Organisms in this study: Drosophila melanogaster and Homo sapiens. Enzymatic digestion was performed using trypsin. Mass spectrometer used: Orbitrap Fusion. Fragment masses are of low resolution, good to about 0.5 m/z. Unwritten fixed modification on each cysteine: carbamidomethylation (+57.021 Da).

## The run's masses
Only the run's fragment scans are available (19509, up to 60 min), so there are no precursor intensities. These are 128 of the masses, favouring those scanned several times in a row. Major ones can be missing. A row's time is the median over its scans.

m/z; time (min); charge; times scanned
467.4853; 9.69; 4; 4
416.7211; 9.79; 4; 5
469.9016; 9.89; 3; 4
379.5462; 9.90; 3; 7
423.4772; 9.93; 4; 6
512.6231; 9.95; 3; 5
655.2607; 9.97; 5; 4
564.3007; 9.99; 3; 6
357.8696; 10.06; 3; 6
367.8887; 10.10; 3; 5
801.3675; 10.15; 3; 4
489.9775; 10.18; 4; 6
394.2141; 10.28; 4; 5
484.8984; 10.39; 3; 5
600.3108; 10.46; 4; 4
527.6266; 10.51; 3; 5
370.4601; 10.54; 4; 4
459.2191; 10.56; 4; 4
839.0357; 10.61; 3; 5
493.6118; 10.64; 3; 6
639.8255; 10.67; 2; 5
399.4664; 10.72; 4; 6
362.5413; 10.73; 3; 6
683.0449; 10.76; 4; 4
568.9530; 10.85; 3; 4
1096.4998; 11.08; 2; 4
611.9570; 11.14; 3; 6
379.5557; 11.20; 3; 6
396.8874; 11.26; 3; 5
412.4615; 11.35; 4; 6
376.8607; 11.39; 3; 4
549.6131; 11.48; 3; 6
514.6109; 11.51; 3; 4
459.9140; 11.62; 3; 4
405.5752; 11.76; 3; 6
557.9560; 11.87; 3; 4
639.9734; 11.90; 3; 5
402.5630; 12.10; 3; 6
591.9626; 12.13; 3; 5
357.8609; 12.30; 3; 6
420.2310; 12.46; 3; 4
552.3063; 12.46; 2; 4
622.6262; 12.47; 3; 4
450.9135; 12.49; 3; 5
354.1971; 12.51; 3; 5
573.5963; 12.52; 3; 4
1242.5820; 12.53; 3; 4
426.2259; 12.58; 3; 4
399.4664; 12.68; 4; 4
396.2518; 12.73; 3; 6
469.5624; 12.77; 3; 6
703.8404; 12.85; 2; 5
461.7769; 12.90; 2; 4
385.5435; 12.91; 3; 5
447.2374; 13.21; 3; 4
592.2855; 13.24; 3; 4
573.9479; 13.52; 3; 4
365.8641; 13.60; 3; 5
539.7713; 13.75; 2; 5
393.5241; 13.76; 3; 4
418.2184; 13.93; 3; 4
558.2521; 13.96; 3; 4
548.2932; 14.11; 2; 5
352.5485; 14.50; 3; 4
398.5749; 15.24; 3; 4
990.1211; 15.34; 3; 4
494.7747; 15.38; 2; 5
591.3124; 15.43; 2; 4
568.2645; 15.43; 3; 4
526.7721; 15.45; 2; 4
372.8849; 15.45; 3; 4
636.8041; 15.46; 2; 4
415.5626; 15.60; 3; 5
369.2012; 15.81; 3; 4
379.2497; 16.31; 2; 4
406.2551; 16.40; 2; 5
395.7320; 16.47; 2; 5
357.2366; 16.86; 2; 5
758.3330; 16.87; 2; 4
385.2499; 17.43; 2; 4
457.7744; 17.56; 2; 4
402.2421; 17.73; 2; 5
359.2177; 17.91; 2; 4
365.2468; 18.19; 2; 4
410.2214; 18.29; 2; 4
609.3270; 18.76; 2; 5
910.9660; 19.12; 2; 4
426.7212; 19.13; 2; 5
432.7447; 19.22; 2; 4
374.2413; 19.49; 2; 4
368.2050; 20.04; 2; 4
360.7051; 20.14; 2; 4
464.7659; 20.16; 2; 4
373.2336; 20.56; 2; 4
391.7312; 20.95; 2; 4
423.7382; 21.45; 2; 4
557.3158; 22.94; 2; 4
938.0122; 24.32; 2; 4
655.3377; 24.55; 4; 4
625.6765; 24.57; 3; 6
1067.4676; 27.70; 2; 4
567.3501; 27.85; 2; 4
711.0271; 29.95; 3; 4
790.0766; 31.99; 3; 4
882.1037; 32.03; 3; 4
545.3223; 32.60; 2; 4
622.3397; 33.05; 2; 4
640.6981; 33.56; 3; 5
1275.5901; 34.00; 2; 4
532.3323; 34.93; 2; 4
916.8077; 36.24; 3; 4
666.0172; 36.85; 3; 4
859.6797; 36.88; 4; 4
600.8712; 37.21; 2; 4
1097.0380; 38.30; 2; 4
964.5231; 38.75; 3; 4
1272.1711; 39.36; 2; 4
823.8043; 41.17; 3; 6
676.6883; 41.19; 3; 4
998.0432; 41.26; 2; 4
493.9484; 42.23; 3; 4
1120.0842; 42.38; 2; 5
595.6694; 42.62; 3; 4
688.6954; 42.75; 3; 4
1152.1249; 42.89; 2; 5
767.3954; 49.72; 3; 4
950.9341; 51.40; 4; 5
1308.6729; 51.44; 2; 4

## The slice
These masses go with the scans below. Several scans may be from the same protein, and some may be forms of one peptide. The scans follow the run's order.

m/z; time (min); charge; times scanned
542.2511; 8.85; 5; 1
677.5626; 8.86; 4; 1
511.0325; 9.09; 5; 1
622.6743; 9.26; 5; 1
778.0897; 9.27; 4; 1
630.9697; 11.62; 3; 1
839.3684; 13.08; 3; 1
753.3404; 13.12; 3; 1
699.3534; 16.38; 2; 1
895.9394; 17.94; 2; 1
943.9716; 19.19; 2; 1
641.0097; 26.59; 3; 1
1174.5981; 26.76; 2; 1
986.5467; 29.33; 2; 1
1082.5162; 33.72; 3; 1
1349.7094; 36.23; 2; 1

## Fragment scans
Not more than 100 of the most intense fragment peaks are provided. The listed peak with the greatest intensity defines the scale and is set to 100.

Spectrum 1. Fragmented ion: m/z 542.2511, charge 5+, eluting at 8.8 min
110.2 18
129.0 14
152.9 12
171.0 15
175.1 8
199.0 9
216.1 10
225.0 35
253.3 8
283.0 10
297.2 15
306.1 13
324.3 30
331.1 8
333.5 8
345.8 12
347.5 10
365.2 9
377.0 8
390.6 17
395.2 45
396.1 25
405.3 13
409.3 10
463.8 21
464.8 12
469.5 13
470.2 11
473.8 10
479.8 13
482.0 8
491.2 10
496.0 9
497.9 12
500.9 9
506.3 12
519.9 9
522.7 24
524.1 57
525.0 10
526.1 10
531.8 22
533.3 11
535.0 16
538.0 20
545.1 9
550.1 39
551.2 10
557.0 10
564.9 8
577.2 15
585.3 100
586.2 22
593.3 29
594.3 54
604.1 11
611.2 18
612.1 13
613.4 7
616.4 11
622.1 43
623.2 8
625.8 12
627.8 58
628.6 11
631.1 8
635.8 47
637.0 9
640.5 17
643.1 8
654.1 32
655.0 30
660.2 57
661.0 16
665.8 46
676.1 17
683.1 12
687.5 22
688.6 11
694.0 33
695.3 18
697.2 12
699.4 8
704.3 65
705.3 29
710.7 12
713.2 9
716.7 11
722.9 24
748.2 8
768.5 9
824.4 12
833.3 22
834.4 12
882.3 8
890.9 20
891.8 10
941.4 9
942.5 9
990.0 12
Fragment ions: y1 +R 175.1, y2 +R 331.1, y9++ 585.3, y10++ +T 635.8, y11++ +H 704.3, y13++ +EE 833.3, y14++ +D 890.9, y14+++ 594.3, y15++ +T 941.4, b2 +HS 225.0, b3 +V 324.3, b4 +A 395.2, b5 +E 524.1, b6 +S 611.2, b3-H2O or b6++ 306.1, b5 isotope 525.0
Sequence: HSVAESTNTDEEHTPQQHNPHRR 0.99
From: Protein split ends (spen, Q8SX83, Drosophila melanogaster)

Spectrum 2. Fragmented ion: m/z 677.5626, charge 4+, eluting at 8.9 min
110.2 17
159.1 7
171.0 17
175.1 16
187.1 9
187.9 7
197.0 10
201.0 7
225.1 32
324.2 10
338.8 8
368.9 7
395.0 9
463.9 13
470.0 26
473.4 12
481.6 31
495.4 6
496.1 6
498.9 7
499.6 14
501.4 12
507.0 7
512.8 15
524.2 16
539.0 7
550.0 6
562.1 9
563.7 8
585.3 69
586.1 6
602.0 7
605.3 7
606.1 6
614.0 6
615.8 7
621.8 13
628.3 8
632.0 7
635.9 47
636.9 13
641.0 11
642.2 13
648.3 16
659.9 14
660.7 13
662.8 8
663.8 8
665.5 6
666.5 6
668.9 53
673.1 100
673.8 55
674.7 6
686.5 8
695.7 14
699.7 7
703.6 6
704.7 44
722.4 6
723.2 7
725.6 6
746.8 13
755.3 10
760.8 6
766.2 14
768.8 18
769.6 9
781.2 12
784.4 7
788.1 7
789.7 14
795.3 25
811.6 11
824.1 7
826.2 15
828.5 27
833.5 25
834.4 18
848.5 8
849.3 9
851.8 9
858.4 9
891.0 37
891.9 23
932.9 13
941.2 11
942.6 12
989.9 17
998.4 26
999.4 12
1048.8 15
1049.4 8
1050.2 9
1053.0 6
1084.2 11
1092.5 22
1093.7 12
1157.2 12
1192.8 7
Same neutral mass as scan 1, at another charge and at about the same time. Shared peaks include scan 1's b4, b5, y1, y9++, y10++, y11++, y13++ and y14++.
Fragment ions: y1 +R 175.1, y9++ 585.3, y10++ +T 635.9, y11++ +H 704.7, y12++ +E 768.8, y13++ +E 833.5, y14++ +D 891.0, y16++ +NT 998.4, y18++ +ST 1092.5, y19++ +E 1157.2, y21+++ +VA 828.5, b2 +HS 225.1, b3 +V 324.2, b4 +A 395.0, b5 +E 524.2, b8 +STN 826.2, a2 197.0, parent-H2O++++ 673.1
Sequence: HSVAESTNTDEEHTPQQHNPHRR 0.99
From: Protein split ends (spen, Q8SX83, Drosophila melanogaster)

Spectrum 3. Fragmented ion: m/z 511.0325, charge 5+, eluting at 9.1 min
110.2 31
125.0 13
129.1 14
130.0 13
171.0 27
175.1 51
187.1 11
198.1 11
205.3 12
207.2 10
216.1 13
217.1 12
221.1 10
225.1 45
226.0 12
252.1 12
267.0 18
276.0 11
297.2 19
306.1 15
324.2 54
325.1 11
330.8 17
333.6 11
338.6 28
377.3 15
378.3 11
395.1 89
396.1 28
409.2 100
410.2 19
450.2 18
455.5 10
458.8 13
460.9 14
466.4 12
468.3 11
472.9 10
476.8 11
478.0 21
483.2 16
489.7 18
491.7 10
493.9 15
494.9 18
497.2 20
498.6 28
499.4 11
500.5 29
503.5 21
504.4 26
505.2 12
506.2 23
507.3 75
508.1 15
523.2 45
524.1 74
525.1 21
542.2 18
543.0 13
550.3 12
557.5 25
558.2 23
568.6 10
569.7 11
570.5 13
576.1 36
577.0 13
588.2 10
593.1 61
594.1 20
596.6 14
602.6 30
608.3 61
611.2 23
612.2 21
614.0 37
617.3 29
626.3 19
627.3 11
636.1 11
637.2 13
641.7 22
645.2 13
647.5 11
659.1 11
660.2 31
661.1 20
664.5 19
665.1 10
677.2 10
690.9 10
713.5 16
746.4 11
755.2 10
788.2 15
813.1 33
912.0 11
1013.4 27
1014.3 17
Relative to scan 1, the neutral mass is about 156.09 Da lighter. Shared peaks include that scan's b2, b3, b4, b5, b6 and y1. Shifted by that mass, divided by the ion's charge: scan 1's y14++ to 813.1 (y13++ here).
Fragment ions: y1 +R 175.1, y3 +PH 409.2, y4 +N 523.2, y5 +H 660.2, y8 +PQQ 1013.4, y11++ +EHT 690.9, y13++ +DE 813.1, y14+++ +T 576.1, y15+++ +N 614.0, b2 +HS 225.1, b3 +V 324.2, b4 +A 395.1, b4++ 198.1, b5 +E 524.1, b6 +S 611.2, y4-H2O 505.2, b3-H2O or b6++ 306.1, b5-H2O or y4-NH3 506.2, Imm-H 110.2, b4 isotope 396.1, y3 isotope 410.2, b5 isotope 525.1
Sequence: HSVAESTNTDEEHTPQQHNPHR 0.99
From: Protein split ends (spen, Q8SX83, Drosophila melanogaster)

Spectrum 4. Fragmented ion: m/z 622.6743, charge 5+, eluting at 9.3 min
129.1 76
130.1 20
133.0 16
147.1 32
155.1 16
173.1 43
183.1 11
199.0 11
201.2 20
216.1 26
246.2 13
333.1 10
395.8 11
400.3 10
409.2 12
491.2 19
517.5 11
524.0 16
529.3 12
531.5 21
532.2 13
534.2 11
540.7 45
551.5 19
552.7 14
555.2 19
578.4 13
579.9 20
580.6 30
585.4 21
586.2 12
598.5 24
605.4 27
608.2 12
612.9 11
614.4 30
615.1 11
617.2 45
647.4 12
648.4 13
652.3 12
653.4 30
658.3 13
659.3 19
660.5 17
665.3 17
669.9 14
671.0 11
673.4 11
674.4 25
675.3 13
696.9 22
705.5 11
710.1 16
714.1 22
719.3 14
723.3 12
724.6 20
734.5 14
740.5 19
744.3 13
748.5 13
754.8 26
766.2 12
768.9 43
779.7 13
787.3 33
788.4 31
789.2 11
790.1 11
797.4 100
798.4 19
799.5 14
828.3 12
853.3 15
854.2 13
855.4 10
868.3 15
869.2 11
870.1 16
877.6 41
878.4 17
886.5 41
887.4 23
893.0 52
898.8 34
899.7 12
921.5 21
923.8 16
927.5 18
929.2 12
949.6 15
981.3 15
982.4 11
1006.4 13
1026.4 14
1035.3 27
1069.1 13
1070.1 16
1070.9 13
Fragment ions: y1 +K 147.1, y2 +V 246.2, y3 +Y 409.2, y5 +ED 653.4, y7 +HH 927.5, y13++ 768.9, y14++ +G 797.4, y15++ +C 877.6, y17++ +GS 949.6, y19++ +GG 1006.4, y26+++ 898.8, b2 +LS 201.2, b12++ 578.4, b17++ 787.3, y1-H2O 129.1, b2-H2O 183.1, a2 173.1, y20++ or b22++ 1035.3
Sequence: LSSQESNHSAGGGGSCGGSSHQIHHEDYVK 0.99
From: Protein split ends (spen, Q8SX83, Drosophila melanogaster)

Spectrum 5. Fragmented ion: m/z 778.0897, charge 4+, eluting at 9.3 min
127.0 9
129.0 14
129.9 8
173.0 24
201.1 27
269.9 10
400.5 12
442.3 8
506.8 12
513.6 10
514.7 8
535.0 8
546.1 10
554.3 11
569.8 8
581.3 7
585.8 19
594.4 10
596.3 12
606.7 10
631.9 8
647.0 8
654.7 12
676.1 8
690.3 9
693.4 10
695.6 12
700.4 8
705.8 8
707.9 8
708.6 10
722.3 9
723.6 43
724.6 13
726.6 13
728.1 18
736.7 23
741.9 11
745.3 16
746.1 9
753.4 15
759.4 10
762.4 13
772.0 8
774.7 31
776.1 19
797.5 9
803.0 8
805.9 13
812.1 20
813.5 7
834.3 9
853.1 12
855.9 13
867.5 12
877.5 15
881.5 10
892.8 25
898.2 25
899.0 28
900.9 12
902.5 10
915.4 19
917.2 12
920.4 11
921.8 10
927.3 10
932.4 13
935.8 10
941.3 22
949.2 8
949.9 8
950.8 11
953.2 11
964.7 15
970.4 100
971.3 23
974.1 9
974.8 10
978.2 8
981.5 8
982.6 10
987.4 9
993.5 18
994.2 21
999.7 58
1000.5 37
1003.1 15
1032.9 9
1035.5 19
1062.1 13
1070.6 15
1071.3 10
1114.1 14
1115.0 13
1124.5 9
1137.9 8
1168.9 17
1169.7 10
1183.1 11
Same neutral mass as scan 4, at another charge and at about the same time. Shared peaks include that scan's b2, y7 and y15++.
Fragment ions: y7 927.3, y15++ 877.5, y18++ +GGS 978.2, y22++ 1114.1, y29+++ 999.7, b2 +LS 201.1, b8++ 442.3, b9 +S 970.4, y21++ or a11 1070.6
Sequence: LSSQESNHSAGGGGSCGGSSHQIHHEDYVK 0.99
From: Protein split ends (spen, Q8SX83, Drosophila melanogaster)

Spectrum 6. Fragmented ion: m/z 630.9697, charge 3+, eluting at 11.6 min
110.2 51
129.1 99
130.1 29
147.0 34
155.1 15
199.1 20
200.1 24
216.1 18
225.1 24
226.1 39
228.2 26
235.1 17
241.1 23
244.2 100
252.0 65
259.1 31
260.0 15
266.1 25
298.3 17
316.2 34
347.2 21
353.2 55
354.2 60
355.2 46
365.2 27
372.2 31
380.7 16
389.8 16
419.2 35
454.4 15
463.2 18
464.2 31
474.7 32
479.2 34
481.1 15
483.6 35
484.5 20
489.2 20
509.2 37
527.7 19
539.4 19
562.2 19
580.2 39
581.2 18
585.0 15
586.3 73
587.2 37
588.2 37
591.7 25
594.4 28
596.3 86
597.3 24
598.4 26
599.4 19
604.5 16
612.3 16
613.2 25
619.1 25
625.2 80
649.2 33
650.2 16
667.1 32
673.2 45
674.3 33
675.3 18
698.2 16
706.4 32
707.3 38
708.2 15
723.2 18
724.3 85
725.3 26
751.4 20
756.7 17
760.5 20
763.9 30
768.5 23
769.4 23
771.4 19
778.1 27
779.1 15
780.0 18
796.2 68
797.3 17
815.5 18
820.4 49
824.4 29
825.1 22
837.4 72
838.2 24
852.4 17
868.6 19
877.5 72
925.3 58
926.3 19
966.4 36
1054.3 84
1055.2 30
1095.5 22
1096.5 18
Fragment ions: y1 +K 147.0, y2 +P 244.2, y3 +Q 372.2, y4 +H 509.2, y5 +S 596.3, y6 +Q 724.3, y7 +L 837.4, y7++ 419.2, y8 +E 966.4, y8++ 483.6, y9 +E 1095.5, y10++ +E 613.2, y13++ +NTS 763.9, y14++ +L 820.4, y15++ +N 877.5, b2 +HN 252.0, b3 +L 365.2, b4 +N 479.2, b5 +T 580.2, b7 +SE 796.2, b8 +E 925.3, b8++ 463.2, b9 +E 1054.3, b9++ 527.7, b13++ 760.5, b14++ +Q 824.4, b5-H2O 562.2, b6-H2O 649.2, parent-H2O+++ 625.2, b5 isotope 581.2, y5 isotope 597.3, y6 isotope 725.3, b7 isotope 797.3, b8 isotope 926.3, b9 isotope 1055.2, y9 isotope 1096.5
Sequence: HNLNTSEEELQSHQPK 0.99
From: Protein split ends (spen, Q8SX83, Drosophila melanogaster)

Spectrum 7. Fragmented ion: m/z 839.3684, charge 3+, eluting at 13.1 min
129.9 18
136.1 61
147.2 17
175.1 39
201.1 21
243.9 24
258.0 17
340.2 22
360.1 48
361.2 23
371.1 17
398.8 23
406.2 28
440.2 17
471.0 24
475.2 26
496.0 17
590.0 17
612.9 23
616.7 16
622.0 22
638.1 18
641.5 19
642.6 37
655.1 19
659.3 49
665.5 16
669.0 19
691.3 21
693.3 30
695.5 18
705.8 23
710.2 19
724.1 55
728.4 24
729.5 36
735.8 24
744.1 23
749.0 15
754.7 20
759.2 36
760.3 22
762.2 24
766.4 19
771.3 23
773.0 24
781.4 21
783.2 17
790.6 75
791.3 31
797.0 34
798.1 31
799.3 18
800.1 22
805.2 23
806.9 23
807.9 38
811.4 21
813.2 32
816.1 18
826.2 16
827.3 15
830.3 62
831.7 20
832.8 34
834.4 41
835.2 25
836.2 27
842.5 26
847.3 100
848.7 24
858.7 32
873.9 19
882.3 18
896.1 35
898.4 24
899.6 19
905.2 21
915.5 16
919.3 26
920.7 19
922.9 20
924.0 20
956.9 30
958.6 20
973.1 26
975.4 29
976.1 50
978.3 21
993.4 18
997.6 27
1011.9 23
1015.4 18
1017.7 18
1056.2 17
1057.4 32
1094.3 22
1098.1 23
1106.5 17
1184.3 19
Fragment ions: y1 +R 175.1, y3 +AN 360.1, y4 +D 475.2, y6 +LA 659.3, y8 +ST 847.3, y10 +GA 975.4, y15++ 759.2, y19++ 956.9, y21++ +SD 1057.4, b2 +IS 201.1, b8 805.2, b12 1184.3, b15++ +DNQ 771.3, y8-NH3 830.3
Sequence: ISSDSDAEHGGQDNQGASTLADANR 0.99
From: Protein split ends (spen, Q8SX83, Drosophila melanogaster)

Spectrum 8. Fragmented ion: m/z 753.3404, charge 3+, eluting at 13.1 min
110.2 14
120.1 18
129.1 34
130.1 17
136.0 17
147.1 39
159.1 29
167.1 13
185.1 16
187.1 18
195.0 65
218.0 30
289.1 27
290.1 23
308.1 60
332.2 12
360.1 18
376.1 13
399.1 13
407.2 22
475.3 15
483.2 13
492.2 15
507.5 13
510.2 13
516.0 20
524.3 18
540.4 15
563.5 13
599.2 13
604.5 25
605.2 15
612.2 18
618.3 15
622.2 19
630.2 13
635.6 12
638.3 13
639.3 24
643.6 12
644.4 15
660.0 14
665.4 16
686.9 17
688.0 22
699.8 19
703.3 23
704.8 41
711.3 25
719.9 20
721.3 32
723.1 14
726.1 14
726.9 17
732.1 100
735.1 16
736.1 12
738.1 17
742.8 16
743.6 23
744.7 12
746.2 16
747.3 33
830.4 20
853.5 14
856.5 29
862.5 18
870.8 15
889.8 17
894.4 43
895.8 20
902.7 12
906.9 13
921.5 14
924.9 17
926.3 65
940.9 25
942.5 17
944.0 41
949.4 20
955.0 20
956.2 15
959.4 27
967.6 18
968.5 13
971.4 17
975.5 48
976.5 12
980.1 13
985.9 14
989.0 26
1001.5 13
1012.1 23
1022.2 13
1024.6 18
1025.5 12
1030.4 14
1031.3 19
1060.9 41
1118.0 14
Fragment ions: y1 +K 147.1, y2 +A 218.0, y3 +A 289.1, y4 +A 360.1, y9 894.4, y12++ +QQH 644.4, y18++ 926.3, y21++ +GIV 1060.9, b2 +HG 195.0, b3 +I 308.1, b4 +V 407.2, b10 971.4, b16++ 870.8, b21+++ 704.8, y1-H2O 129.1, a2 167.1, parent-H2O+++ 747.3
Sequence: HGIVGASSM[Oxidation]DQQHMMNASAAAK 0.99
From: Protein split ends (spen, Q8SX83, Drosophila melanogaster)

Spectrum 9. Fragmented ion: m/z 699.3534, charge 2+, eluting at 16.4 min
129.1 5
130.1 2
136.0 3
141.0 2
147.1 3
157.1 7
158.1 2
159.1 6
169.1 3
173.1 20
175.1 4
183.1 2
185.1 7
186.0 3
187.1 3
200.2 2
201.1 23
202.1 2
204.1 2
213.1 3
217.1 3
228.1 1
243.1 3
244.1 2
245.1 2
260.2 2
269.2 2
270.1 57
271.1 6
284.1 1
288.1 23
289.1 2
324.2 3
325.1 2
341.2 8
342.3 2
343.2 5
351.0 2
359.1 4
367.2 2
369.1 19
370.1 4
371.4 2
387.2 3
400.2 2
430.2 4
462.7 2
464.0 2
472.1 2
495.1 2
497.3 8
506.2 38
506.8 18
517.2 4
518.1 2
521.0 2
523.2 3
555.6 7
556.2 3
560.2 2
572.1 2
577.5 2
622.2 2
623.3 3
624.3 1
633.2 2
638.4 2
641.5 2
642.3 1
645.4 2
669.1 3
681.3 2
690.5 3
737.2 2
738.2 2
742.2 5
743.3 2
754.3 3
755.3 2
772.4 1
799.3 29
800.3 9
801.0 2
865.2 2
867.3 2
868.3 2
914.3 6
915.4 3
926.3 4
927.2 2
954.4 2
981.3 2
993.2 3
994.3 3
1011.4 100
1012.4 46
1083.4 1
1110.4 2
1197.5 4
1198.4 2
Fragment ions: y1 +R 175.1, y3 +PA 343.2, y4 +S 430.2, y5 +S 517.2, y7 +PQ 742.2, y8 +G 799.3, y9 +D 914.3, y10 +P 1011.4, y10++ 506.2, y11 +V 1110.4, y12 +S 1197.5, b2 +SL 201.1, b3 +S 288.1, b4 +V 387.2, y1-H2O 157.1, y10-H2O++ 497.3, b3-H2O 270.1, b4-H2O 369.1, a2 173.1, a3 260.2, a4 359.1, y5 isotope 518.1, y7 isotope 743.3, y8 isotope 800.3, y9 isotope 915.4, y10 isotope 1012.4, y12 isotope 1198.4
Sequence: SLSVPDGPQSSPAR 0.99
From: Protein split ends (spen, Q8SX83, Drosophila melanogaster)

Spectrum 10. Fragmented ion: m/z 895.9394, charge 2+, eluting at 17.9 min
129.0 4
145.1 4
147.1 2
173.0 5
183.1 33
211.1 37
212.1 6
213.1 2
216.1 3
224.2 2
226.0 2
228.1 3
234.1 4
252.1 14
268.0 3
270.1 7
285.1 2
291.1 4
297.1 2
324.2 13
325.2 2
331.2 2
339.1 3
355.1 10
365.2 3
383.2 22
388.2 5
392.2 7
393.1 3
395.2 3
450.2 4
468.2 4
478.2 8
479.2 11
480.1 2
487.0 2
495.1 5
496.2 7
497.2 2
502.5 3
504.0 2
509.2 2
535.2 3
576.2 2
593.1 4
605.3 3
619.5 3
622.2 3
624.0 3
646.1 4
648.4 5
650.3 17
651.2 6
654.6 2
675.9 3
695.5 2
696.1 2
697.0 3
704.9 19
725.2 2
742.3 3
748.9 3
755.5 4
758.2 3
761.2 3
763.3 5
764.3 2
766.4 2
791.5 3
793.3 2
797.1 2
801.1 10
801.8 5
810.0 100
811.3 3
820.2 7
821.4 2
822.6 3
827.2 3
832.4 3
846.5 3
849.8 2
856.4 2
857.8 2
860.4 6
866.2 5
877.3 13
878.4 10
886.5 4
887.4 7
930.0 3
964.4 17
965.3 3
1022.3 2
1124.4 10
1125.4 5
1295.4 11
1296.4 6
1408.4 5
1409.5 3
Fragment ions: y1 +K 147.1, y2 +S 234.1, y3 +G 291.1, y4 +T 392.2, y5 +S 479.2, y6 +N 593.1, y8 +LG 763.3, y10 +GG 877.3, y11 +S 964.4, y12 +C 1124.4, y14 +GN 1295.4, y15++ +I 704.9, y17++ +PI 810.0, b2 +AT 173.0, b3 +P 270.1, b4 +I 383.2, b5 +I 496.2, b8 +GNC 827.2, y1-H2O 129.0, y2-H2O 216.1, y6-NH3 576.2, y17-H2O++ 801.1, b3-H2O 252.1, b4-H2O 365.2, b5-H2O 478.2, b6-H2O 535.2, a2 145.1, a4 355.1, a5 468.2, y7 or b7-NH3 650.3, y4 isotope 393.1, y5 isotope 480.1, b5 isotope 497.2, y8 isotope 764.3, y11 isotope 965.3, y12 isotope 1125.4, y14 isotope 1296.4
Sequence: ATPIIGNCSGGLGNSTGSK 0.99
From: Protein split ends (spen, Q8SX83, Drosophila melanogaster)

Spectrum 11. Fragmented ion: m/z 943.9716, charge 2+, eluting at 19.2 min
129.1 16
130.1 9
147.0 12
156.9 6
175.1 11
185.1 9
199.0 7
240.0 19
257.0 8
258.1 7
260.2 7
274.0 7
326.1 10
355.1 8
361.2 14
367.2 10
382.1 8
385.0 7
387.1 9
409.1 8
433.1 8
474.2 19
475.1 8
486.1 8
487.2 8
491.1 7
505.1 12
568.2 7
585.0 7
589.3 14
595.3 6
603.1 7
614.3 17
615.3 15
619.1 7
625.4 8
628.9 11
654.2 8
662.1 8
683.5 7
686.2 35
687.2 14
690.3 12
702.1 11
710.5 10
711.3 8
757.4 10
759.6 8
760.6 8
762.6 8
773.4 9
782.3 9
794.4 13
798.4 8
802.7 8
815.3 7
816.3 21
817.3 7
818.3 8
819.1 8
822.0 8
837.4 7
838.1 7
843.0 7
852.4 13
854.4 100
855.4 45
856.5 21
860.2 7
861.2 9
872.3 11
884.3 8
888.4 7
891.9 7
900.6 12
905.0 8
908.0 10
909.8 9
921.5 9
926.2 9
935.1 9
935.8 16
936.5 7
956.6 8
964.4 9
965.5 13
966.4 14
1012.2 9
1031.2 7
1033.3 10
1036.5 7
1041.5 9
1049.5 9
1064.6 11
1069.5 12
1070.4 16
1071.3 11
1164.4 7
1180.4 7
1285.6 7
Fragment ions: y1 +K 147.0, y2 +I 260.2, y3 +T 361.2, y5 +DL 589.3, y6 +P 686.2, y7 +A 757.4, y8 +P 854.4, y10 +SQ 1069.5, b2 +IA 185.1, b4 +SD 387.1, b5 +S 474.2, b6 +E 603.1, b7 +S 690.3, b8 +Q 818.3, b10 +SQ 1033.3, y1-H2O 129.1, y8-NH3 837.4, y9-NH3 965.5, b6-H2O 585.0, b9-NH3 888.4, a7 662.1, parent-H2O++ 935.1, b5 isotope 475.1, y6 isotope 687.2, y8 isotope 855.4
Sequence: IASDSESQSQPAPDLTIK 0.99
From: Protein split ends (spen, Q8SX83, Drosophila melanogaster)

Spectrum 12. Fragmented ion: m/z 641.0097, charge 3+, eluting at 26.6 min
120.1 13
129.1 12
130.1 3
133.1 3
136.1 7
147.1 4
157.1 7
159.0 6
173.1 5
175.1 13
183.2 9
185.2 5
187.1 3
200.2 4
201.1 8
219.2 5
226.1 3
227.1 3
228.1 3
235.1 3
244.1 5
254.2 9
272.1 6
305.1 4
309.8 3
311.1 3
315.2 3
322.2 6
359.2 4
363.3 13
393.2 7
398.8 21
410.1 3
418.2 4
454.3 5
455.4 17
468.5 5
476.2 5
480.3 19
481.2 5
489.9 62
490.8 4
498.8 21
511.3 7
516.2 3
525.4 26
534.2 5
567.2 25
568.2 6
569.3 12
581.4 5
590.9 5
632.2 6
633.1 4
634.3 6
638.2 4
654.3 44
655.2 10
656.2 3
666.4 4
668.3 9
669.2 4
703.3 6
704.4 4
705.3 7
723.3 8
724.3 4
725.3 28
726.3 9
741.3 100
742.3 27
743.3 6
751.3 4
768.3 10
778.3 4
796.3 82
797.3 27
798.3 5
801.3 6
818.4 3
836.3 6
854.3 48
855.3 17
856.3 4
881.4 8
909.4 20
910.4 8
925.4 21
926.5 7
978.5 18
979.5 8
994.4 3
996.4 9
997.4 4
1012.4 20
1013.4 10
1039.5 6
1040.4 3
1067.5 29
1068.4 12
Fragment ions: y1 +R 175.1, y2 +F 322.2, y3 +A 393.2, y4 +S 480.3, y5 +S 567.2, y6 +S 654.3, y7 +S 741.3, y8 +L 854.3, y9 +A 925.4, y10 +S 1012.4, b2 +RP 254.2, b5 +SID 569.3, b6 +V 668.3, b7 +G 725.3, b7++ 363.3, b8 +A 796.3, b8++ 398.8, b9 +L 909.4, b9++ 455.4, b10 +S 996.4, b10++ 498.8, b11 +A 1067.5, b13++ +LS 634.3, y1-H2O 157.1, y2-NH3 305.1, y7-H2O 723.3, y8-H2O 836.3, b10-H2O 978.5, b10-H2O++ 489.9, b11-H2O++ 525.4, a1 129.1, a2 226.1, a8 768.3, Imm-F 120.1, y4 isotope 481.2, y5 isotope 568.2, y6 isotope 655.2, b6 isotope 669.2, b7 isotope 726.3, y7 isotope 742.3, b8 isotope 797.3, y8 isotope 855.3, b9 isotope 910.4, y9 isotope 926.5, b10-H2O isotope 979.5, b10 isotope 997.4, y10 isotope 1013.4, b11 isotope 1068.4
Sequence: RPSIDVGALSALSSSSAFR 0.99
From: Protein split ends (spen, Q8SX83, Drosophila melanogaster)

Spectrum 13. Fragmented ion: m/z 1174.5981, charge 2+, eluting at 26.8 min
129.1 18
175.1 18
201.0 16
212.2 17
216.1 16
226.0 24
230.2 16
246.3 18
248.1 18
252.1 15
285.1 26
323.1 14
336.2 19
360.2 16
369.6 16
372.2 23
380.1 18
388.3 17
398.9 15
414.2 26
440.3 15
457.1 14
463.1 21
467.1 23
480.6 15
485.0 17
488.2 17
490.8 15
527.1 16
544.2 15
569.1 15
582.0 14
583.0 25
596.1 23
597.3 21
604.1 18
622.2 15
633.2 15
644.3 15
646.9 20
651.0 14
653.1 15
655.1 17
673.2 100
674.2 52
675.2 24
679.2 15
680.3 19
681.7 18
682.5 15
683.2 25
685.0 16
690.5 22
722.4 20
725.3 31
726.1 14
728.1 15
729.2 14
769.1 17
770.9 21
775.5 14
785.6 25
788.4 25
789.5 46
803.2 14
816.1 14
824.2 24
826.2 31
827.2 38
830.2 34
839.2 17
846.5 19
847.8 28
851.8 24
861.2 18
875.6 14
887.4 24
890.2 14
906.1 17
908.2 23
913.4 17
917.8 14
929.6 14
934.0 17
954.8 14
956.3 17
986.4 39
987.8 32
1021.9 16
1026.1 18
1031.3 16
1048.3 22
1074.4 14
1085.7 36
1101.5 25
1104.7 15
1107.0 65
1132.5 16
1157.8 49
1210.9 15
Fragment ions: y2 +TK 248.1, y4 +SQ 463.1, y6 +PI 673.2, y7 +D 788.4, y8 +V 887.4, y9 +V 986.4, y10 +V 1085.7, b3 +GSA 216.1, y1-H2O 129.1, b4-H2O 285.1, b5-H2O 372.2, b9-NH3 830.2, y6 isotope 674.2
Sequence: GSASSIETNSSIEVVVDPISQTK 0.99
From: Protein split ends (spen, Q8SX83, Drosophila melanogaster)

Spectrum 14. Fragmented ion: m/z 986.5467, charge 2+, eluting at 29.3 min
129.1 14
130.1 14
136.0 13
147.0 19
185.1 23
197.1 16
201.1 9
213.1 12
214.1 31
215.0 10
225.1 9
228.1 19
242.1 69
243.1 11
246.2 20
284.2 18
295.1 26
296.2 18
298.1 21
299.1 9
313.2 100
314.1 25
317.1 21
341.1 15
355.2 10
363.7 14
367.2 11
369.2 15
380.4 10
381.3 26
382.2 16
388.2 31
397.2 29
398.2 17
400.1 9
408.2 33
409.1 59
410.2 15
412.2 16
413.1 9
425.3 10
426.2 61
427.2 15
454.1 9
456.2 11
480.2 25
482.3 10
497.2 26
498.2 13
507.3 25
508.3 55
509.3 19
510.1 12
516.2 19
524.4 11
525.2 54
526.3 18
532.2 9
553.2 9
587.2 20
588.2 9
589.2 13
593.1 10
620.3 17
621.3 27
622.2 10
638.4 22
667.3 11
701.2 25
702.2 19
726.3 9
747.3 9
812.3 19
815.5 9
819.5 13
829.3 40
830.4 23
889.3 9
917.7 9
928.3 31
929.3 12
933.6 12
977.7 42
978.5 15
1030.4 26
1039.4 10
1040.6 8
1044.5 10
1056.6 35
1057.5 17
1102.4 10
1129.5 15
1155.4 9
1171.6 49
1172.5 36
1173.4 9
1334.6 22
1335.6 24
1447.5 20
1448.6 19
Fragment ions: y1 +K 147.0, y2 +V 246.2, y3 +A 317.1, y4 +A 388.2, y5 +Q 516.2, y6 +A 587.2, y7 +N 701.2, y8 +Q 829.3, y9 +V 928.3, y10 +Q 1056.6, y11 +D 1171.6, y12 +Y 1334.6, b2 +QL 242.1, b3 +A 313.2, b4 +L 426.2, b5 +V 525.2, b6 +L 638.4, b9 +YDQ 1044.5, y1-H2O 129.1, y2-H2O 228.1, y8-NH3 812.3, b2-NH3 225.1, b3-H2O 295.1, b4-H2O 408.2, b4-NH3 409.1, b5-H2O 507.3, b5-NH3 508.3, b6-H2O 620.3, b6-NH3 621.3, a2 214.1, parent-H2O++ 977.7, Imm-Y 136.0, b4-NH3 isotope 410.2, b4 isotope 427.2, b5-NH3 isotope 509.3, b5 isotope 526.3, y6 isotope 588.2, b6-NH3 isotope 622.2, y8 isotope 830.4, y9 isotope 929.3, y10 isotope 1057.5, y11 isotope 1172.5
Sequence: QLALVLYDQVQNAQAAVK 0.99
From: Protein split ends (spen, Q8SX83, Drosophila melanogaster)

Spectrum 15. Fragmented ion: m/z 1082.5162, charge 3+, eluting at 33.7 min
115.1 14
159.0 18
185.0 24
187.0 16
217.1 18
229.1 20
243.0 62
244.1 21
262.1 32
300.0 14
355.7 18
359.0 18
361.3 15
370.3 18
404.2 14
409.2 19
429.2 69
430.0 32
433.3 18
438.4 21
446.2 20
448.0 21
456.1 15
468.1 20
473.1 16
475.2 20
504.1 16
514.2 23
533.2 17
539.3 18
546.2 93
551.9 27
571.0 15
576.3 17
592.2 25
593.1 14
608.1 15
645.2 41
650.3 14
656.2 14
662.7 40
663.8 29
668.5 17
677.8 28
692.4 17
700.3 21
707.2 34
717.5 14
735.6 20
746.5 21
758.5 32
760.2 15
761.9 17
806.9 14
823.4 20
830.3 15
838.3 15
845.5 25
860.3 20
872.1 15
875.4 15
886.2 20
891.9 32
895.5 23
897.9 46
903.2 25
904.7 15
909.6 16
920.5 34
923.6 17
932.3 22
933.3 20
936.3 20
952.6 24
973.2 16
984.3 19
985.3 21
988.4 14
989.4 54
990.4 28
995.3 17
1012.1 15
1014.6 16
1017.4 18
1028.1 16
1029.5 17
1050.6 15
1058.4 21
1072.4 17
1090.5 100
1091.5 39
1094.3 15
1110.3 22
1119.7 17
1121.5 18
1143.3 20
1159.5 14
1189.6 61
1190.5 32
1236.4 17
Fragment ions: y2 +SR 262.1, y3 +V 361.3, y4 +N 475.2, y5 +A 546.2, y6 +V 645.2, y7 +L 758.5, y8 +S 845.5, y10 +GS 989.4, y11 +T 1090.5, y12 +V 1189.6, b2 +NQ 243.0, b3 +W 429.2, b4 +Y 592.2, b5 +D 707.2, b16++ 872.1, Imm-W 159.0, y10 isotope 990.4, y11 isotope 1091.5, y12 isotope 1190.5
Sequence: NQWYDPSSSDFALGSSSNIVTGSSLVANVSR 0.99
From: Protein split ends (spen, Q8SX83, Drosophila melanogaster)

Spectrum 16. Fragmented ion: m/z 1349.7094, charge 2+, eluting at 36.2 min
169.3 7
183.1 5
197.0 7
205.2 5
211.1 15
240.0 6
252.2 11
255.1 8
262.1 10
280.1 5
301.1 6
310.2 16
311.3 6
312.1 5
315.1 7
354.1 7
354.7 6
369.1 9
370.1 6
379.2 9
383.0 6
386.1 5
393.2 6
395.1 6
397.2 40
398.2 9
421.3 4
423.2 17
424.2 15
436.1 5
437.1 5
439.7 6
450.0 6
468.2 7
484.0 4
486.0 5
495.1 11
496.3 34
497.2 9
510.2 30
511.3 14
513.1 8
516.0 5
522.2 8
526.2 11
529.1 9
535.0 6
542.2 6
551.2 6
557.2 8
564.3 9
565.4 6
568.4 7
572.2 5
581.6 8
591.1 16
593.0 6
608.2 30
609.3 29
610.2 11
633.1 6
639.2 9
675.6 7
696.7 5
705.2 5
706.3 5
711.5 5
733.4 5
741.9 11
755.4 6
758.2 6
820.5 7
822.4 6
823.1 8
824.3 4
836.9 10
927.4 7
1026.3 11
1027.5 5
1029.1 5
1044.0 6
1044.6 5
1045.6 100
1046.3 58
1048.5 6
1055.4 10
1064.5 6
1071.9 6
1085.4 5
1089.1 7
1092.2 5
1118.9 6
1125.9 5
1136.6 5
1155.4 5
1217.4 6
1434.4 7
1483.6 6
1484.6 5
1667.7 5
Fragment ions: y4 526.2, y6 +ND 755.4, y9 +ASL 1026.3, y13++ 741.9, y20++ 1045.6, b4 397.2, b5 +V 496.3, b7 +LP 706.3, b4-H2O 379.2, a4 369.1, a5 468.2, b4 isotope 398.2, b5 isotope 497.2, y9 isotope 1027.5
Sequence: VSPLVLPPGISGVPPFDASLNDSTYR 0.90
From: a variant or close relative of Protein split ends (spen, Q8SX83, Drosophila melanogaster)

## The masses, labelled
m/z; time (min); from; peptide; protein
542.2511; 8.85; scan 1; HSVAESTNTDEEHTPQQHNPHRR; spen
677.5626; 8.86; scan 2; HSVAESTNTDEEHTPQQHNPHRR; spen
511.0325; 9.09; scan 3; HSVAESTNTDEEHTPQQHNPHR; spen
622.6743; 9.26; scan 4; LSSQESNHSAGGGGSCGGSSHQIHHEDYVK; spen
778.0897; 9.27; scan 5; LSSQESNHSAGGGGSCGGSSHQIHHEDYVK; spen
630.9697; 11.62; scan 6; HNLNTSEEELQSHQPK; spen
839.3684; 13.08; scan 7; ISSDSDAEHGGQDNQGASTLADANR; spen
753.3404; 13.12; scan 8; HGIVGASSM[Oxidation]DQQHMMNASAAAK; spen
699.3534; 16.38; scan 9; SLSVPDGPQSSPAR; spen
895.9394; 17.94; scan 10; ATPIIGNCSGGLGNSTGSK; spen
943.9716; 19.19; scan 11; IASDSESQSQPAPDLTIK; spen
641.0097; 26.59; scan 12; RPSIDVGALSALSSSSAFR; spen
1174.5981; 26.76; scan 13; GSASSIETNSSIEVVVDPISQTK; spen
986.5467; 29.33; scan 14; QLALVLYDQVQNAQAAVK; spen
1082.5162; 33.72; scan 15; NQWYDPSSSDFALGSSSNIVTGSSLVANVSR; spen
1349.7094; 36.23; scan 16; VSPLVLPPGISGVPPFDASLNDSTYR; a variant or close relative of spen

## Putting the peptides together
- Scans 1, 2, 3, 4, 5, 6, 7, 8, 9, 10, 11, 12, 13, 14, 15 and 16: 14 peptides of Protein split ends (spen, Q8SX83, Drosophila melanogaster) or of its close relatives.